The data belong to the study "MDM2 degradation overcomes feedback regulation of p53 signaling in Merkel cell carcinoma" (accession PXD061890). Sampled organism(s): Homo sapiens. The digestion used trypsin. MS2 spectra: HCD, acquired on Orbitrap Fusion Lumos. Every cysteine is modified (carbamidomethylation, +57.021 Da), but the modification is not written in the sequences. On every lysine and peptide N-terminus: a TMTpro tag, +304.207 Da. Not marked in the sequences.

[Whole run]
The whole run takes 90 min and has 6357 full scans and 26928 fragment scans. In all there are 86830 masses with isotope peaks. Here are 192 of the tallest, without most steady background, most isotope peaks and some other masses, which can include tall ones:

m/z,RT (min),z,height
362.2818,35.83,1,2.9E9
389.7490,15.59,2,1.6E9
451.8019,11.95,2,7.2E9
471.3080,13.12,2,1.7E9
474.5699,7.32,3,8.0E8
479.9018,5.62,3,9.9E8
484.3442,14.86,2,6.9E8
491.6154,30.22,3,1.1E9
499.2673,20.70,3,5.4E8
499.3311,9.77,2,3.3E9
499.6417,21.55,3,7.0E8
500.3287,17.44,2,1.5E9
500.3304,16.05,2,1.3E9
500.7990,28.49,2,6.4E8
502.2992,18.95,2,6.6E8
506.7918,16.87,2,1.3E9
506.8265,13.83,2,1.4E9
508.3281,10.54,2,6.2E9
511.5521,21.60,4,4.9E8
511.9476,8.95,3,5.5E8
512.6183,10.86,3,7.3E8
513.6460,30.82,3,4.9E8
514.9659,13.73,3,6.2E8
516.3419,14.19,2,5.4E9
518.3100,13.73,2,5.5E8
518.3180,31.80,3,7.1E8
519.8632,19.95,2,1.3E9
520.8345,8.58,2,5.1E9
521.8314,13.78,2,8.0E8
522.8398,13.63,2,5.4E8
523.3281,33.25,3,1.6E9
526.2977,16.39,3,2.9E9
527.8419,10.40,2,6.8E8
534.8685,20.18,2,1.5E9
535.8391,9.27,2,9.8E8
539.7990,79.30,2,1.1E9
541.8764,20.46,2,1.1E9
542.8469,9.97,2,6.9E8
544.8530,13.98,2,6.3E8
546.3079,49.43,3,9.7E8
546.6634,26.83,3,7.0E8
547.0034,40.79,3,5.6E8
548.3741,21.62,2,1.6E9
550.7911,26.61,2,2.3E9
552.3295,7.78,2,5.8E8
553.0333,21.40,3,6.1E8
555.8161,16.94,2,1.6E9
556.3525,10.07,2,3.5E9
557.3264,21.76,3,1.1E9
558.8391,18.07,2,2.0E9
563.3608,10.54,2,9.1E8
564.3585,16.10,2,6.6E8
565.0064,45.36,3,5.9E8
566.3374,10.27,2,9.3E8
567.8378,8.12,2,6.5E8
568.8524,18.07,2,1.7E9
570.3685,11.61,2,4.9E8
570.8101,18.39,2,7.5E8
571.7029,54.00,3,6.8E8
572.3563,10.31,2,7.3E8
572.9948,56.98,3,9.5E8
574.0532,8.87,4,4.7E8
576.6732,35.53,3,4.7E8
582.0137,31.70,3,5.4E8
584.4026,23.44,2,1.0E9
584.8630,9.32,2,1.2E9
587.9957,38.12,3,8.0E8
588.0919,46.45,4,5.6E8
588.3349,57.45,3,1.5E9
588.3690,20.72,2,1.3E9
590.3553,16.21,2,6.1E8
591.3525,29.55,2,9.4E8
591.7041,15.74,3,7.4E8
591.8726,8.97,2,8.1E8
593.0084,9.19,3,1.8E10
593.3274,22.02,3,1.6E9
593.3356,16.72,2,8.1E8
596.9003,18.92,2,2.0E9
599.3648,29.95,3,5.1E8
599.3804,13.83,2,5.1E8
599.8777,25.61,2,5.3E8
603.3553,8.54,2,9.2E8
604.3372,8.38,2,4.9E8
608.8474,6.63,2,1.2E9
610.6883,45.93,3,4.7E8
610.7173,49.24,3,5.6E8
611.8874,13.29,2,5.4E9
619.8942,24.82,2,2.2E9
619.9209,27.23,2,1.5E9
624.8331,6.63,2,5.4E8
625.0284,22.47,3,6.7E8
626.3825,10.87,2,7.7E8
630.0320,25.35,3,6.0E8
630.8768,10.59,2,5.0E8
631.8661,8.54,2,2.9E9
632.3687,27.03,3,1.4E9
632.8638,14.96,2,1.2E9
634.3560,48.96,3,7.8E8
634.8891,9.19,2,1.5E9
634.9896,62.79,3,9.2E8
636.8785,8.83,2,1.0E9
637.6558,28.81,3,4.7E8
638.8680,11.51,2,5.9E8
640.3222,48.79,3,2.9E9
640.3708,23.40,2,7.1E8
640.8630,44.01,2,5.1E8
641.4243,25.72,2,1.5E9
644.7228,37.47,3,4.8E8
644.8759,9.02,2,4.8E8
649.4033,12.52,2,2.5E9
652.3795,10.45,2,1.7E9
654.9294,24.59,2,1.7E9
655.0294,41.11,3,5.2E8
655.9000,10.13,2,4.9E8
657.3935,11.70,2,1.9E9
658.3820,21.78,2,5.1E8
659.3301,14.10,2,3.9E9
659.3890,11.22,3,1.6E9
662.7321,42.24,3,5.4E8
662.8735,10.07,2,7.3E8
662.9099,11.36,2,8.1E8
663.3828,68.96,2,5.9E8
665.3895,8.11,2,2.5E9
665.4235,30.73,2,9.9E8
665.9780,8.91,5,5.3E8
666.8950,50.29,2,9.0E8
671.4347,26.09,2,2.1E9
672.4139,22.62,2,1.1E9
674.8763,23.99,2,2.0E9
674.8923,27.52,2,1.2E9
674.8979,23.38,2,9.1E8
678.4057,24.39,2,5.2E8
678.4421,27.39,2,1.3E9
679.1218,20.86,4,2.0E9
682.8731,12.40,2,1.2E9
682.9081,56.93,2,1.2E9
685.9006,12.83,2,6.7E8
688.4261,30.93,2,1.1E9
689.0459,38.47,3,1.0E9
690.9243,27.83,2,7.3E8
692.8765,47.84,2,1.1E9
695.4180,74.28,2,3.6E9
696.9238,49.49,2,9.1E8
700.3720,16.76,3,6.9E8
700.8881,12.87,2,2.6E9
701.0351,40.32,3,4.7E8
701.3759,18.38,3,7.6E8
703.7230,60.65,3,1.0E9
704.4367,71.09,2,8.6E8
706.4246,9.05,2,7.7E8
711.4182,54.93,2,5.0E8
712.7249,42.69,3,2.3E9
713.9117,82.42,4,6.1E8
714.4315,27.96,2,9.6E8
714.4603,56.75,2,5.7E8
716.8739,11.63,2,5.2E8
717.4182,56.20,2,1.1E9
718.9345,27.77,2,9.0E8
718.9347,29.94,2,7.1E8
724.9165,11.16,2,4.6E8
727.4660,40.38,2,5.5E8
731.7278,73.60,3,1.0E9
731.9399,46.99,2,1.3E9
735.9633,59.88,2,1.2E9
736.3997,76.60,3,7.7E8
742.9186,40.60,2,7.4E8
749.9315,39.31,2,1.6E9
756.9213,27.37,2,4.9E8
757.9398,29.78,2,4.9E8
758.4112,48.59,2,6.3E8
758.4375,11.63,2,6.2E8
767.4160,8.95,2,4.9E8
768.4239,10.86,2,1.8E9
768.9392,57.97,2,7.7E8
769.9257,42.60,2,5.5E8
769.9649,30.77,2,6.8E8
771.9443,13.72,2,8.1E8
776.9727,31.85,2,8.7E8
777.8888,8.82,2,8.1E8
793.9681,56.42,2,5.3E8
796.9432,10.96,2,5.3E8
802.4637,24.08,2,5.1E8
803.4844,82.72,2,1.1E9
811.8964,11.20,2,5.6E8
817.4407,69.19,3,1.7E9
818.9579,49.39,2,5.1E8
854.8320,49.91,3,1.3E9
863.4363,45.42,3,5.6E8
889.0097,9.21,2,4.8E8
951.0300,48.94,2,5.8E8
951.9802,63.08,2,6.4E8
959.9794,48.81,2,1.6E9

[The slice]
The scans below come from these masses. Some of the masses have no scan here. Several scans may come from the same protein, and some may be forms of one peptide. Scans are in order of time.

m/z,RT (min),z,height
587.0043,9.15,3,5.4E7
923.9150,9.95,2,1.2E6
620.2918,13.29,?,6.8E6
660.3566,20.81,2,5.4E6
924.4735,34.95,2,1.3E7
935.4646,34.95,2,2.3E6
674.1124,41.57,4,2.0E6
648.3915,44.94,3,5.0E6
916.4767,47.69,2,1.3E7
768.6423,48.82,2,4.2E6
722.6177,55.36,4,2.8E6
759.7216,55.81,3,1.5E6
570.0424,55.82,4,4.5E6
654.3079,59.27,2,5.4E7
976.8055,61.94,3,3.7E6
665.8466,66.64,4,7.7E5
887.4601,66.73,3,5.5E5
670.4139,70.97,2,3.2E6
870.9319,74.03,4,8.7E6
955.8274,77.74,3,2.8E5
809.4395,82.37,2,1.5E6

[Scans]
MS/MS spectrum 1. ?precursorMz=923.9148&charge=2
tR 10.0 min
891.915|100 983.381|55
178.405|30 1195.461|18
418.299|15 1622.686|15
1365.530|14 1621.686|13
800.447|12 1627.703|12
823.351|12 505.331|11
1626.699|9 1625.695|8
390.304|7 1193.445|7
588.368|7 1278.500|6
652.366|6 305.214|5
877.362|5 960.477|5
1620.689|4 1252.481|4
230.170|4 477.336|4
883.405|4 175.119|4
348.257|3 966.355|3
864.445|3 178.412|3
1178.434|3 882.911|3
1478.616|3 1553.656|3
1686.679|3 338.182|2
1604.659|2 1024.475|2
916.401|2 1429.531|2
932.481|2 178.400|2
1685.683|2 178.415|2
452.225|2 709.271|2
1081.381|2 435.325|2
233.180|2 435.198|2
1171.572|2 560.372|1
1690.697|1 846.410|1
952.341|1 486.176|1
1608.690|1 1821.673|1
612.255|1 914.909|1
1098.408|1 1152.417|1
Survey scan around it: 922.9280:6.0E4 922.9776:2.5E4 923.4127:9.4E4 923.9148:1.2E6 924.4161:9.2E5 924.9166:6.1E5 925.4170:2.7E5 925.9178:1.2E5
Plausible peptides:
1. LSM(ox)PDCPNCNYR (confidence 0.99)
Matched peaks: y1 (175.12), y2 (338.18), y3 (452.23), y4 (612.26), y6 (823.35), y7 (983.38), y8 (1098.41), y9 (1195.46), y11 (1429.53), b1 (418.30), b2 (505.33), b3 (652.37), b5 (864.45), b6 (1024.48), y3-NH3 (435.20), y5-NH3 (709.27), y7-NH3 (966.36), y8-NH3 (1081.38), y9-NH3 (1178.43), y10-CH4SO (1278.50), y11-CH4SO (1365.53), b3-CH4SO (588.37), b5-CH4SO (800.45), b6-CH4SO (960.48), b8-CH4SO (1171.57), a1 (390.30), a2 (477.34), p-CH4SO^2 (891.92), p-H2O^2 (914.91), internal PNCN (486.18), cleaved tag (305.21)

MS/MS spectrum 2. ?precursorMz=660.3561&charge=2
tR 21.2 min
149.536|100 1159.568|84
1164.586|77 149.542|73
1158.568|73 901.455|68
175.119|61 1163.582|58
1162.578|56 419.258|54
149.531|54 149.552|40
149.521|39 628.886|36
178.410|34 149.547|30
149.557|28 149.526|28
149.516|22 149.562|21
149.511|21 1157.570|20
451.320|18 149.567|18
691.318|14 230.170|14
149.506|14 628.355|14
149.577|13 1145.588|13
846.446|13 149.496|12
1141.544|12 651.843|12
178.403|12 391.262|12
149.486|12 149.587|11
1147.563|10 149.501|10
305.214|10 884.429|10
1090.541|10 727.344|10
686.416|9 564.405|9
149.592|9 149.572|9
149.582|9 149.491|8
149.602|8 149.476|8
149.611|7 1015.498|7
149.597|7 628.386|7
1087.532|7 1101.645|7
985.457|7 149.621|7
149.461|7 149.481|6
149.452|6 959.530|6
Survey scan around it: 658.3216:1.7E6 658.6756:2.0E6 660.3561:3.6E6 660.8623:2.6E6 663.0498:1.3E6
Plausible peptides:
1. NPIGCLADR (confidence 0.99)
Matched peaks: y1 (175.12), y6 (691.32), y8 (901.46), b1 (419.26), b4 (686.42), b5 (846.45), b6 (959.53), b8 (1145.59), y8-NH3 (884.43), a1 (391.26), p-NH3^2 (651.84), cleaved tag (305.21)

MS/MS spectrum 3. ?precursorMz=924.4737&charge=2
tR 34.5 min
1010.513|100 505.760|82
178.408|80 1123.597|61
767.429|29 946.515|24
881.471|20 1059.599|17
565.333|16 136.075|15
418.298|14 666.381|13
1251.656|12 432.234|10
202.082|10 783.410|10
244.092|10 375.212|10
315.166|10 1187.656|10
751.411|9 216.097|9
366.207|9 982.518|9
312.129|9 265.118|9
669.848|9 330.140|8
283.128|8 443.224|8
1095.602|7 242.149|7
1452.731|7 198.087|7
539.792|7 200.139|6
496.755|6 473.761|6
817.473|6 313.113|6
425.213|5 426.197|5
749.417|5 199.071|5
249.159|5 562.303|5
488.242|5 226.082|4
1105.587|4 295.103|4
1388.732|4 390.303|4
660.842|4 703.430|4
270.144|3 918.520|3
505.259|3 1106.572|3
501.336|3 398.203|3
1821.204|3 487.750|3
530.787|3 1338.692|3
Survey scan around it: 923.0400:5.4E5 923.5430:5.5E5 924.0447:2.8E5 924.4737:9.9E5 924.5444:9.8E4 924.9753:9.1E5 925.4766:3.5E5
Plausible peptides:
1. LM(ox)TTNEIQSNIYT (confidence 0.99)
Matched peaks: y2 (283.13), b1 (418.30), b2 (565.33), b3 (666.38), b4 (767.43), b5 (881.47), b6 (1010.51), b7 (1123.60), b8 (1251.66), b9 (1338.69), b10 (1452.73), y2-H2O (265.12), b2-CH4SO (501.34), b4-CH4SO (703.43), b4-H2O (749.42), b5-CH4SO (817.47), b6-CH4SO (946.52), b7-CH4SO (1059.60), b7-H2O (1105.59), b7-NH3 (1106.57), b8-CH4SO (1187.66), b10-CH4SO (1388.73), a1 (390.30), a6 (982.52), a7 (1095.60), internal TN-H2O (198.09), internal SN (202.08), internal TN (216.10), internal NE-H2O (226.08), internal IQ (242.15), internal NE (244.09), internal QSN-H2O (312.13), internal SNI (315.17), internal QSN (330.14), internal IQSN (443.22), Imm-Y (136.08)

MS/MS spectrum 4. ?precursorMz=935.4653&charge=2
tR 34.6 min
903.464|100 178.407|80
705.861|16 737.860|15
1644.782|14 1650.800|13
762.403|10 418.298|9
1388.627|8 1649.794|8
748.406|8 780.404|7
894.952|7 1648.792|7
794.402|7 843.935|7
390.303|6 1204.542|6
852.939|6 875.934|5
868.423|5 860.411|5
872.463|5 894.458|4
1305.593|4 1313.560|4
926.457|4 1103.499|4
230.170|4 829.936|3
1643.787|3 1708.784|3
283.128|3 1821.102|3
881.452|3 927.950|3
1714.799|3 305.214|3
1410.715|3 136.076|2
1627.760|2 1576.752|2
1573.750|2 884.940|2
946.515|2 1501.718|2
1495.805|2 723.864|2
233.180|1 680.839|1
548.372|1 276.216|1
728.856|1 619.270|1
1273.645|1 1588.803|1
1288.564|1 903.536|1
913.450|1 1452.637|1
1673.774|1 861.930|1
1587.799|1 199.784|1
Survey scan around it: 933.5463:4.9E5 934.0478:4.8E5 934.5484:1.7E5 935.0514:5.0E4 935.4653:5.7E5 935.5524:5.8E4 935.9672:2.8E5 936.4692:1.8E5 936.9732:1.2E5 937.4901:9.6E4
Plausible peptides:
1. LM(ox)TTNEIQSNIYT with a sodium ion in place of a proton (+21.982 Da); the site is not settled (confidence 0.40)
Matched peaks: y2 (283.13), y9 (1103.50), y10 (1204.54), y11 (1305.59), y12 (1452.64), b1 (418.30), b8 (1273.65), b11 (1587.80), y11-NH3 (1288.56), y12-CH4SO (1388.63), b10-CH4SO (1410.72), a1 (390.30), p-CH4SO^2 (903.46), p-H2O^2 (926.46), Imm-Y (136.08), cleaved tag (305.21), b11+i (1588.80)

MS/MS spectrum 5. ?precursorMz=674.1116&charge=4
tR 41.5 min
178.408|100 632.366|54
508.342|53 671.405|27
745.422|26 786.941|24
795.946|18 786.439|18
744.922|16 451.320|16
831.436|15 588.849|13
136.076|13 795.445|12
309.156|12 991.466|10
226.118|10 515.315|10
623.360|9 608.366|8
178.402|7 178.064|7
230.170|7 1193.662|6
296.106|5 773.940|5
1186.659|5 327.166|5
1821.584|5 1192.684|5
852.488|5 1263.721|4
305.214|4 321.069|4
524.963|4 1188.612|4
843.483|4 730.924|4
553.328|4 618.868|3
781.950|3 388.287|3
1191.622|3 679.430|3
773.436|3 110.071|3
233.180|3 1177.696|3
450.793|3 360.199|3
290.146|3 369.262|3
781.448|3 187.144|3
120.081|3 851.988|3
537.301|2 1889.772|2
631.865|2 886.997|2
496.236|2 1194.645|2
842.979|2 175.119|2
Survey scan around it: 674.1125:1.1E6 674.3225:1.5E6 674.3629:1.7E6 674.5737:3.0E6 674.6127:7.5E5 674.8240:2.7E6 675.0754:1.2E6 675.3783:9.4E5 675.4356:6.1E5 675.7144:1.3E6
Plausible peptides:
1. KYEFSPQTLCCYGK (confidence 0.99)
Matched peaks: y1 (451.32), y2 (508.34), y3 (671.41), y4 (831.44), y5 (991.47), y5^2 (496.24), b1^2 (369.26), b2^2 (450.79), b3^2 (515.32), b4^2 (588.85), b5 (1263.72), b5^2 (632.37), b7^2 (744.92), b8^2 (795.45), b9^2 (851.99), b5-H2O^2 (623.36), b8-H2O^2 (786.44), b9-H2O^2 (842.98), internal PQ (226.12), internal PQT-H2O (309.16), internal CC (321.07), internal PQT (327.17), Imm-F (120.08), Imm-Y (136.08), cleaved tag (305.21), b7^2+i (745.42), b8-H2O^2+i (786.94), b8^2+i (795.95), b9-H2O^2+i (843.48), b9^2+i (852.49)

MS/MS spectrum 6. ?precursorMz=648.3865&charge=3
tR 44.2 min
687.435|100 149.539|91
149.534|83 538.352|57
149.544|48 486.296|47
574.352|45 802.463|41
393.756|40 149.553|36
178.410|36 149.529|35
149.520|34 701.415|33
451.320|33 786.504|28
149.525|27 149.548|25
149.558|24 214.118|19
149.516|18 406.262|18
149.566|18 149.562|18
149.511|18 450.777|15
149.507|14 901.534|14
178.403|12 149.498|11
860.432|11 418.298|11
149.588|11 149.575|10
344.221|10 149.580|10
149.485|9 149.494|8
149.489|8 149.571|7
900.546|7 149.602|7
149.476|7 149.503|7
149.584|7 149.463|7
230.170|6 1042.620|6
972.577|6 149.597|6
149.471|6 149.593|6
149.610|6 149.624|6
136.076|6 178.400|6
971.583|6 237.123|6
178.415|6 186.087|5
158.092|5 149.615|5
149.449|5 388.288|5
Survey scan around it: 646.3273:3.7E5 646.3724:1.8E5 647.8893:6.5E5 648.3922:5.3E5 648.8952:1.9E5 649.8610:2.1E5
Plausible peptides:
1. TPALVNAAVTYSK (confidence 0.99)
Matched peaks: y1 (451.32), y2 (538.35), y3 (701.42), y4 (802.46), y5 (901.53), y6 (972.58), b1 (406.26), b3 (574.35), b4 (687.44), b5 (786.50), b6 (900.55), b7 (971.58), b8 (1042.62), Imm-Y (136.08)

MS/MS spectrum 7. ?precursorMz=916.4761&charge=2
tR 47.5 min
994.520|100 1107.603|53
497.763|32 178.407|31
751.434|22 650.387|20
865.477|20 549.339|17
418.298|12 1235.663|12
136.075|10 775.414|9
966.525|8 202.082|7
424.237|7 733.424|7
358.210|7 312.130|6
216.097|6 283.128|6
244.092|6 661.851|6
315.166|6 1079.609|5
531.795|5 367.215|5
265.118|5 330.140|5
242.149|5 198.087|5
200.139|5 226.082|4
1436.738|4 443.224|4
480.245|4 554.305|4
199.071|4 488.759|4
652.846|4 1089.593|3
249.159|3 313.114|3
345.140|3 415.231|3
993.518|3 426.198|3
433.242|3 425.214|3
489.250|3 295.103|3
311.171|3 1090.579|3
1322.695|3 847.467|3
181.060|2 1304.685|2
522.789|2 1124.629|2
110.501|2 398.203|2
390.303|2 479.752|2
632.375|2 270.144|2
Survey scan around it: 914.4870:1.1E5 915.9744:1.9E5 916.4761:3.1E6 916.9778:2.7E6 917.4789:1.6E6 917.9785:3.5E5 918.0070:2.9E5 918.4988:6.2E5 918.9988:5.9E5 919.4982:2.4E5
Against scan 3, this peptide measures about 16.00 Da lighter. Shared peaks include scan 3's b1 and y2. Shifted by that mass: scan 3's b2 to 549.34, b3 to 650.39, b4 to 751.43, b5 to 865.48, b6 to 994.52.
Plausible peptides:
1. LMTTNEIQSNIYT (confidence 0.99)
Matched peaks: y2 (283.13), b1 (418.30), b2 (549.34), b3 (650.39), b4 (751.43), b5 (865.48), b6 (994.52), b7 (1107.60), b8 (1235.66), b9 (1322.70), b10 (1436.74), y2-H2O (265.12), b3-H2O (632.38), b4-H2O (733.42), b5-H2O (847.47), b7-H2O (1089.59), b7-NH3 (1090.58), b9-H2O (1304.69), a1 (390.30), a6 (966.53), a7 (1079.61), internal TN-H2O (198.09), internal SN (202.08), internal TN (216.10), internal NE-H2O (226.08), internal IQ (242.15), internal NE (244.09), internal QSN-H2O (312.13), internal SNI (315.17), internal QSN (330.14), internal TNE (345.14), internal IQSN (443.22), Imm-Y (136.08)

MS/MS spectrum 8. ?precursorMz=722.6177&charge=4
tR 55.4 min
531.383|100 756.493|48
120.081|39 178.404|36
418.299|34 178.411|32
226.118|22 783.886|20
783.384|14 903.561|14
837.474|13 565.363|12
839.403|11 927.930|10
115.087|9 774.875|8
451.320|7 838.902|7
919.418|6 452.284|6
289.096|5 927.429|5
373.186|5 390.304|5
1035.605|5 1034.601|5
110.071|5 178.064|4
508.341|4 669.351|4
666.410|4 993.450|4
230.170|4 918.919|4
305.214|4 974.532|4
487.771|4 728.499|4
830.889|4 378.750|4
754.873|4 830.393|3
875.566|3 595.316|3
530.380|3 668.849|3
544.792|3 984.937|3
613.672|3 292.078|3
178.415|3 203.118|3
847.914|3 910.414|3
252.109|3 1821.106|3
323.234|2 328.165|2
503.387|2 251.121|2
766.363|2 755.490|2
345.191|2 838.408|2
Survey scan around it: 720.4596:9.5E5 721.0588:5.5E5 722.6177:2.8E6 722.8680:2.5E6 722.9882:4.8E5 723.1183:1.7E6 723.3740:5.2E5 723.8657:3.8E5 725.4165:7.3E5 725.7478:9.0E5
Plausible peptides:
1. IIPQFMCQGGDFTNHNGTGGK (confidence 0.99)
Matched peaks: y1 (451.32), y2 (508.34), y3 (565.36), y4 (666.41), y6 (837.47), y7 (974.53), y7^2 (487.77), y8^2 (544.79), y9^2 (595.32), y10^2 (668.85), y12^2 (754.87), y13^2 (783.38), y15^2 (927.43), b1 (418.30), b2 (531.38), b4 (756.49), b5 (903.56), b6 (1034.60), y13-NH3^2 (774.88), y14-H2O^2 (838.41), y14-NH3^2 (838.90), y15-NH3^2 (918.92), a1 (390.30), a2 (503.39), a4 (728.50), a5 (875.57), internal PQ (226.12), internal NH (252.11), internal CQ (289.10), internal MC (292.08), internal PQF (373.19), Imm-H (110.07), Imm-F (120.08), cleaved tag (305.21), y10^2+i (669.35), y13^2+i (783.89), y14-NH3^2+i (839.40), y15-NH3^2+i (919.42), y15^2+i (927.93), b6+i (1035.61)

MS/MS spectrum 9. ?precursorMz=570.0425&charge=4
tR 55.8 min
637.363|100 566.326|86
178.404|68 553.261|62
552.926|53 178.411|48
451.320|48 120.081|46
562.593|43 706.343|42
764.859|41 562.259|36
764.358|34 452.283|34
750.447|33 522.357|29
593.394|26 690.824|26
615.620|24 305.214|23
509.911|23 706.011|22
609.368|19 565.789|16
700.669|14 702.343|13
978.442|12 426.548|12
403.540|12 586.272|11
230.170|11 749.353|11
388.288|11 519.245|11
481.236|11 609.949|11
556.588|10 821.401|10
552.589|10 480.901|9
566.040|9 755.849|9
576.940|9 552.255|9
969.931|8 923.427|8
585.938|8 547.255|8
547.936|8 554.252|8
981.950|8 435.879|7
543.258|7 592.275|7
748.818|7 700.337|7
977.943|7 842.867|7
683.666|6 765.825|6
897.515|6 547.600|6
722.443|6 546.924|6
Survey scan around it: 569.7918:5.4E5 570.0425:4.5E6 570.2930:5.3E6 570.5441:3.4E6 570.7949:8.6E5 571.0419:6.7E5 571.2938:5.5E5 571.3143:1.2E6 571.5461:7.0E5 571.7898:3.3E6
Plausible peptides:
1. FNALFAQGNYSEAAK and a calcium ion in place of two protons (+37.947 Da), position not fixed by the fragments (confidence 0.90)
Matched peaks: y1 (451.32), y2 (522.36), y3 (593.39), y10^2 (690.82), y11^2 (764.36), b1 (452.28), b2 (566.33), b3 (637.36), b4 (750.45), b5 (897.52), y7-NH3^2 (554.25), y11-NH3^2 (755.85), a3 (609.37), p-NH3^4 (565.79), Imm-F (120.08), cleaved tag (305.21), p-NH3^4+i (566.04), y11^2+i (764.86)

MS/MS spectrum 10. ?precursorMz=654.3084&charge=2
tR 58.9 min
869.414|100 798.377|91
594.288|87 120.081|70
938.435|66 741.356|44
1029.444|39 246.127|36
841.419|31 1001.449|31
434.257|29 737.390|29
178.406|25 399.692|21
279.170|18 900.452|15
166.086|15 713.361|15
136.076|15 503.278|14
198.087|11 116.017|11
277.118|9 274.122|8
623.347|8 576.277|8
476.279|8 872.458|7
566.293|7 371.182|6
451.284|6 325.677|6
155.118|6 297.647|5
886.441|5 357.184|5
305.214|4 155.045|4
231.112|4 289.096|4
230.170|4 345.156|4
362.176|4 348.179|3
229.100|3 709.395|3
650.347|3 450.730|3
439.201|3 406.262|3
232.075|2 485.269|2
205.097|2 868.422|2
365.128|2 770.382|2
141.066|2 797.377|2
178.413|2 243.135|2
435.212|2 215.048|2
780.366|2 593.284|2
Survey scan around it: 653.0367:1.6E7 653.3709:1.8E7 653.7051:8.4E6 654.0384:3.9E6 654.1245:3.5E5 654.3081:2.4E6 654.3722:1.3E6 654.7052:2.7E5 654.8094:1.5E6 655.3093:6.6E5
Plausible peptides:
1. ECFGACLF (confidence 0.99)
Matched peaks: y1 (166.09), y2 (279.17), y3 (439.20), b1 (434.26), b2 (594.29), b3 (741.36), b4 (798.38), b5 (869.41), b6 (1029.44), b2-H2O (576.28), b4-H2O (780.37), a1 (406.26), a2 (566.29), a3 (713.36), a4 (770.38), a5 (841.42), a6 (1001.45), internal FG (205.10), internal AC (232.08), internal CL-CO (246.13), internal CL (274.12), internal GAC (289.10), internal ACL (345.16), internal CFG (365.13), Imm-F (120.08), cleaved tag (305.21)

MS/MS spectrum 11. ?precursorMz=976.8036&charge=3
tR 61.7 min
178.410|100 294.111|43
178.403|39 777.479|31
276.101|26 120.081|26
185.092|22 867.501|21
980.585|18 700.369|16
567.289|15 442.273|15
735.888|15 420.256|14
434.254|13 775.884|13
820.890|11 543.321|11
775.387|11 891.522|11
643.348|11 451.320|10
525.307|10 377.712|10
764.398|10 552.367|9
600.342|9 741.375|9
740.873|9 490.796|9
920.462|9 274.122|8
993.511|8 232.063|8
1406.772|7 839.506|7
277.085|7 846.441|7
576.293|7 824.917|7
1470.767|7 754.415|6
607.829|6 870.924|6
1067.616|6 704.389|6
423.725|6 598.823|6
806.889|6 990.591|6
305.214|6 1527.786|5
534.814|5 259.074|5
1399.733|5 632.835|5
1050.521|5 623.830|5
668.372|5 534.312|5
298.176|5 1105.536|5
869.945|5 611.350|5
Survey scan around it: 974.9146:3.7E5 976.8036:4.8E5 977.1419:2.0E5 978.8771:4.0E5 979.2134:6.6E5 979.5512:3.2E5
Plausible peptides:
1. HTGPGLLSM(ox)ANSGPNTNGSQFFLTC (confidence 0.90)
Matched peaks: b1 (442.27), b2 (543.32), b3 (600.34), b5 (754.42), b5^2 (377.71), b6 (867.50), b6^2 (434.25), b7 (980.59), b7^2 (490.80), b8 (1067.62), b8^2 (534.31), b9^2 (607.83), b10^2 (643.35), b11 (1399.73), b11^2 (700.37), b2-H2O (525.31), b9-H2O^2 (598.82), a6 (839.51), Imm-F (120.08), cleaved tag (305.21), b8^2+i (534.81)

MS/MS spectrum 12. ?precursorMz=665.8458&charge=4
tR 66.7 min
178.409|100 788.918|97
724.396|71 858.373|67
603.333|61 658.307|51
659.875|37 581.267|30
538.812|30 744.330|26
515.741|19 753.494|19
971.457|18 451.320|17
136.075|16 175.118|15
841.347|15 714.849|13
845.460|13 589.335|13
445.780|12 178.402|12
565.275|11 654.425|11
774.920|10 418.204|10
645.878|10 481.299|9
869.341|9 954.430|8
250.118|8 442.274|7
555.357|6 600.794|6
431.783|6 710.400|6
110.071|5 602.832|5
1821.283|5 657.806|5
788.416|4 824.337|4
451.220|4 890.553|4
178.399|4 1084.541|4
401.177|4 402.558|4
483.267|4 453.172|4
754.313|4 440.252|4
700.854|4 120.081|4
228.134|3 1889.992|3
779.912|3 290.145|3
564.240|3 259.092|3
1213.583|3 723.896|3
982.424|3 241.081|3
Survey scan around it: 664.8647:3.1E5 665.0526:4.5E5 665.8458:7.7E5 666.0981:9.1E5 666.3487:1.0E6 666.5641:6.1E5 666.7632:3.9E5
Plausible peptides:
1. HIVVHADELEELINYYQDR (confidence 0.99)
Matched peaks: y1 (175.12), y2 (290.15), y3 (418.20), y4 (581.27), y5 (744.33), y6 (858.37), y7 (971.46), y8 (1084.54), y9 (1213.58), b1 (442.27), b2 (555.36), b3 (654.43), b4 (753.49), b5 (890.55), b5^2 (445.78), b6^2 (481.30), b7^2 (538.81), b8^2 (603.33), b8^3 (402.56), b9^2 (659.88), b9^3 (440.25), b10^2 (724.40), b10^3 (483.27), b11^2 (788.92), b12^2 (845.46), y3-NH3 (401.18), y4-NH3 (564.24), y6-NH3 (841.35), b11-H2O^2 (779.91), internal IN (228.13), internal EE-H2O (241.08), internal EE (259.09), internal HADE (453.17), Imm-H (110.07), Imm-Y (136.08)

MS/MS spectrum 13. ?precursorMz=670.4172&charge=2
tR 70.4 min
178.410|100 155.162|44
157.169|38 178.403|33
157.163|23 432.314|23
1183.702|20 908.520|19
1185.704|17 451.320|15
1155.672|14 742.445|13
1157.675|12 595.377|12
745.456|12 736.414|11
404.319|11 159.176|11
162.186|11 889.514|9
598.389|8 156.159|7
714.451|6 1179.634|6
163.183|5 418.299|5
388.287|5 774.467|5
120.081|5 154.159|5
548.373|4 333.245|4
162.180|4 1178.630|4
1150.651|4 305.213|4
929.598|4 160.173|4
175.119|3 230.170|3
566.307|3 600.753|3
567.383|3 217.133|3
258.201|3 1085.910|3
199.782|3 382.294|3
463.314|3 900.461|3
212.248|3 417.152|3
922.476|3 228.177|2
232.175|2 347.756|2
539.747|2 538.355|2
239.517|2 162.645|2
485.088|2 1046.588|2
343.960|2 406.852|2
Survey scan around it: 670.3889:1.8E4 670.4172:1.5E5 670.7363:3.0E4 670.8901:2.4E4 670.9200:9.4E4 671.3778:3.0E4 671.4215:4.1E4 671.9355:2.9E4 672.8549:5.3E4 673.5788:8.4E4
Plausible peptides:
1. LVPMGSK (confidence 0.25)
Matched peaks: y1 (451.32), y2 (538.36), y3 (595.38), b1 (418.30), b4 (745.46), b6 (889.51), cleaved tag (305.21)

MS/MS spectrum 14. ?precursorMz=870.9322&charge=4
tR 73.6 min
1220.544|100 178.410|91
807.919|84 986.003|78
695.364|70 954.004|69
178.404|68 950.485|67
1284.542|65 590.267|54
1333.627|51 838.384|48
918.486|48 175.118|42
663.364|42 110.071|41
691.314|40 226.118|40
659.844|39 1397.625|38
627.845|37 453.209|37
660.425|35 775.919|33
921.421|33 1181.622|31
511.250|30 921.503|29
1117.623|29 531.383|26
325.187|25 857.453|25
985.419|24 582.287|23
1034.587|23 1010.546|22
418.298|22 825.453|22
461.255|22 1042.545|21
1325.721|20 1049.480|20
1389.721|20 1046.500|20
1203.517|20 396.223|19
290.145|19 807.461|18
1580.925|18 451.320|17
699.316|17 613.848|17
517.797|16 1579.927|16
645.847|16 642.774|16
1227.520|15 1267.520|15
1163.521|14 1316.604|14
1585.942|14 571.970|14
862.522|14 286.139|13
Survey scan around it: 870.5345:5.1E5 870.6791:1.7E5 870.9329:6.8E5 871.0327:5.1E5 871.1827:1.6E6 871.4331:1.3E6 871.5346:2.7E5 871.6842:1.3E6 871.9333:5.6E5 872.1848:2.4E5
Plausible peptides:
1. LLEM(diox)NLMHAPQVADAILGNQM(ox)FTHYDR (confidence 0.70)
2. LLEMNLM(diox)HAPQVADAILGNQM(ox)FTHYDR (confidence 0.15)
Localization is not certain.
Matched peaks (best match): y1 (175.12), y2 (290.15), y3 (453.21), y4 (590.27), y5 (691.31), y6 (838.38), y7 (985.42), y9 (1227.52), y10 (1284.54), y10^2 (642.77), y11 (1397.63), y11^2 (699.32), y18^2 (1046.50), b1 (418.30), b2 (531.38), b3 (660.43), b7 (1181.62), b8^2 (659.84), b9 (1389.72), b9^2 (695.36), b11^2 (807.92), b12^2 (857.45), b14^2 (950.49), b15^2 (986.00), b16^2 (1042.55), y7-CH4SO (921.42), y8-CH4SO (1049.48), y9-CH4SO (1163.52), y10-CH4SO (1220.54), y10-NH3 (1267.52), y11-CH4SO (1333.63), internal PQ (226.12), internal VAD (286.14), internal PQV (325.19), internal APQV (396.22), internal PQVAD (511.25), internal PQVADA (582.29), Imm-H (110.07)

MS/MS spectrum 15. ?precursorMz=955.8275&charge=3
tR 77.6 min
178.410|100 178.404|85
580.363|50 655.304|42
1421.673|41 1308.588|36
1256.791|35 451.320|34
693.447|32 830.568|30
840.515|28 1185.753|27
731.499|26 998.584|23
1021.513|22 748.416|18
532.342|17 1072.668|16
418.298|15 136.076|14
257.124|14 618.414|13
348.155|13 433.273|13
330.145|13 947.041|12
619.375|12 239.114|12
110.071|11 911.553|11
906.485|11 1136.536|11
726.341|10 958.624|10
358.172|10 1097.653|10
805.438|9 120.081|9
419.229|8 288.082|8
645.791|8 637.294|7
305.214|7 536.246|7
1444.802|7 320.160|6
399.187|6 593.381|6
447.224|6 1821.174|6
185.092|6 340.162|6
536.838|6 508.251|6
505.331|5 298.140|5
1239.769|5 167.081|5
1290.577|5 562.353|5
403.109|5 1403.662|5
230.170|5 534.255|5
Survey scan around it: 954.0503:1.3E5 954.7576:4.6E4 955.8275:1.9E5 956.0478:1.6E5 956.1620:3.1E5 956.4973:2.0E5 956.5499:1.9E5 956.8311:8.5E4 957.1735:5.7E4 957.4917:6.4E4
Plausible peptides:
1. QVSEGTDN(deam)GDLPSYVSAFIEK (confidence 0.99)
Matched peaks: y1 (451.32), y2 (580.36), y3 (693.45), y4 (840.52), y5 (911.55), y6 (998.58), y7 (1097.65), y10 (1444.80), b1 (433.27), b2 (532.34), b3 (619.38), b4 (748.42), b5 (805.44), b6 (906.49), b7 (1021.51), b8 (1136.54), b10 (1308.59), b11 (1421.67), y2-H2O (562.35), b10-H2O (1290.58), b11-H2O (1403.66), internal PS-H2O (167.08), internal PS (185.09), internal DN(deam)G (288.08), internal PSY-H2O (330.15), internal PSY (348.16), internal DN(deam)GD (403.11), internal SAFI (419.23), internal PSYV (447.22), internal PSYVS (534.26), Imm-F (120.08), Imm-Y (136.08), cleaved tag (305.21)

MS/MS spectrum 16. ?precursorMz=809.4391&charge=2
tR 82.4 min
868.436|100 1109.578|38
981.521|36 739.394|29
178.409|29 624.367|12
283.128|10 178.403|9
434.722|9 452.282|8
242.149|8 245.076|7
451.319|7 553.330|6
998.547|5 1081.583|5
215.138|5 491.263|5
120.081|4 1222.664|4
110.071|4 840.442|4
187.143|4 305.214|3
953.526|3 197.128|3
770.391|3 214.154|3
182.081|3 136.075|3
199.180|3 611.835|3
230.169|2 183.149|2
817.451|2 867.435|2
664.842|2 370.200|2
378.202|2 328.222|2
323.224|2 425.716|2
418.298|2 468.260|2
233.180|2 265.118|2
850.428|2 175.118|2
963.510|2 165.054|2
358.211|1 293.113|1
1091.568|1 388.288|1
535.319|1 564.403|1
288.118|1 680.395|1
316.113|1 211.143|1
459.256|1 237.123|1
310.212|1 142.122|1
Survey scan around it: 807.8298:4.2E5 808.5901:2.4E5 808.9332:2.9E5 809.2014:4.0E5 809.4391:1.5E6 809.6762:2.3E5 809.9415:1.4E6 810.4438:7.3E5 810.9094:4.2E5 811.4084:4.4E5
Plausible peptides:
1. FTADELQILTY (confidence 0.50)
2. FTADELQLLTY (confidence 0.50)
The sequence fits with Ile and with Leu.
Matched peaks (best match): y1 (182.08), y2 (283.13), b1 (452.28), b2 (553.33), b3 (624.37), b4 (739.39), b5 (868.44), b6 (981.52), b7 (1109.58), b8 (1222.66), y2-H2O (265.12), y3-H2O (378.20), b2-H2O (535.32), b5-H2O (850.43), b6-H2O (963.51), b7-H2O (1091.57), a5 (840.44), a6 (953.53), a7 (1081.58), internal LT-CO (187.14), internal LT-H2O (197.13), internal LQ-CO (214.15), internal LT (215.14), internal LQ (242.15), internal DE (245.08), internal TAD (288.12), internal ILT-H2O (310.21), internal ADE (316.11), internal ILT (328.22), Imm-F (120.08), Imm-Y (136.08), cleaved tag (305.21)

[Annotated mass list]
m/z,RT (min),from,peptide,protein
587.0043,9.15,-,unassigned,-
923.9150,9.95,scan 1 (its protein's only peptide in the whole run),LSM(ox)PDCPNCNYR,FAM193A (rests on one peptide)
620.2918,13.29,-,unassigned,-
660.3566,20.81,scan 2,NPIGCLADR,PAN3
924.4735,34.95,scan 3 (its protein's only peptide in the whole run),LM(ox)TTNEIQSNIYT,PSMG1 (rests on one peptide)
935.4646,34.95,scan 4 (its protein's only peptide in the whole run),"LM(ox)TTNEIQSNIYT plus a sodium ion in place of a proton (+21.982 Da), site not determined (only a guess)","PSMG1, if the peptide is right (rests on one peptide)"
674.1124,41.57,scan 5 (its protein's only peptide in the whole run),KYEFSPQTLCCYGK,CREBBP (rests on one peptide)
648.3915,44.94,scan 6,TPALVNAAVTYSK,ATP5MG
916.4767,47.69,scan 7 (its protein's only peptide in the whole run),LMTTNEIQSNIYT,PSMG1 (rests on one peptide)
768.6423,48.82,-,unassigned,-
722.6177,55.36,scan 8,IIPQFMCQGGDFTNHNGTGGK,PPIE
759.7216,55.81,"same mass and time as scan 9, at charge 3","FNALFAQGNYSEAAK plus a calcium ion in place of two protons (+37.947 Da), site not determined",CLTC
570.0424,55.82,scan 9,"FNALFAQGNYSEAAK, carrying a calcium ion in place of two protons (+37.947 Da) at an undetermined site",CLTC
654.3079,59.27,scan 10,ECFGACLF,CLTC
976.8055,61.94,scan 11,HTGPGLLSM(ox)ANSGPNTNGSQFFLTC,PPIE
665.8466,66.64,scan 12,HIVVHADELEELINYYQDR,CLTC
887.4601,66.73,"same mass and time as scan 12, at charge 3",HIVVHADELEELINYYQDR,CLTC
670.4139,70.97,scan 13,LVPMGSK (only a guess),"PAN3, if the peptide is right"
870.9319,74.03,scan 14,LLEM(diox)NLMHAPQVADAILGNQM(ox)FTHYDR (site uncertain),CLTC
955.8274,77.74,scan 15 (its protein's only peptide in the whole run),QVSEGTDN(deam)GDLPSYVSAFIEK,RINT1 (rests on one peptide)
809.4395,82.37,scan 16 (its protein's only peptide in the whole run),FTADELQILTY (I or L uncertain),AGO3 (or a close relative) (rests on one peptide)

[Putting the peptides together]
- Scans 8 and 11: 2 peptides of Peptidyl-prolyl cis-trans isomerase E (PPIE, Q9UNP9). These scans cover residues 192-212 and 228-252 of its 301 residues.
- Scans 9, 10, 12 and 14: 4 peptides of Clathrin heavy chain 1 (CLTC, Q00610). These scans cover residues 368-382, 584-610, 1275-1293 and 1564-1571 of its 1675 residues.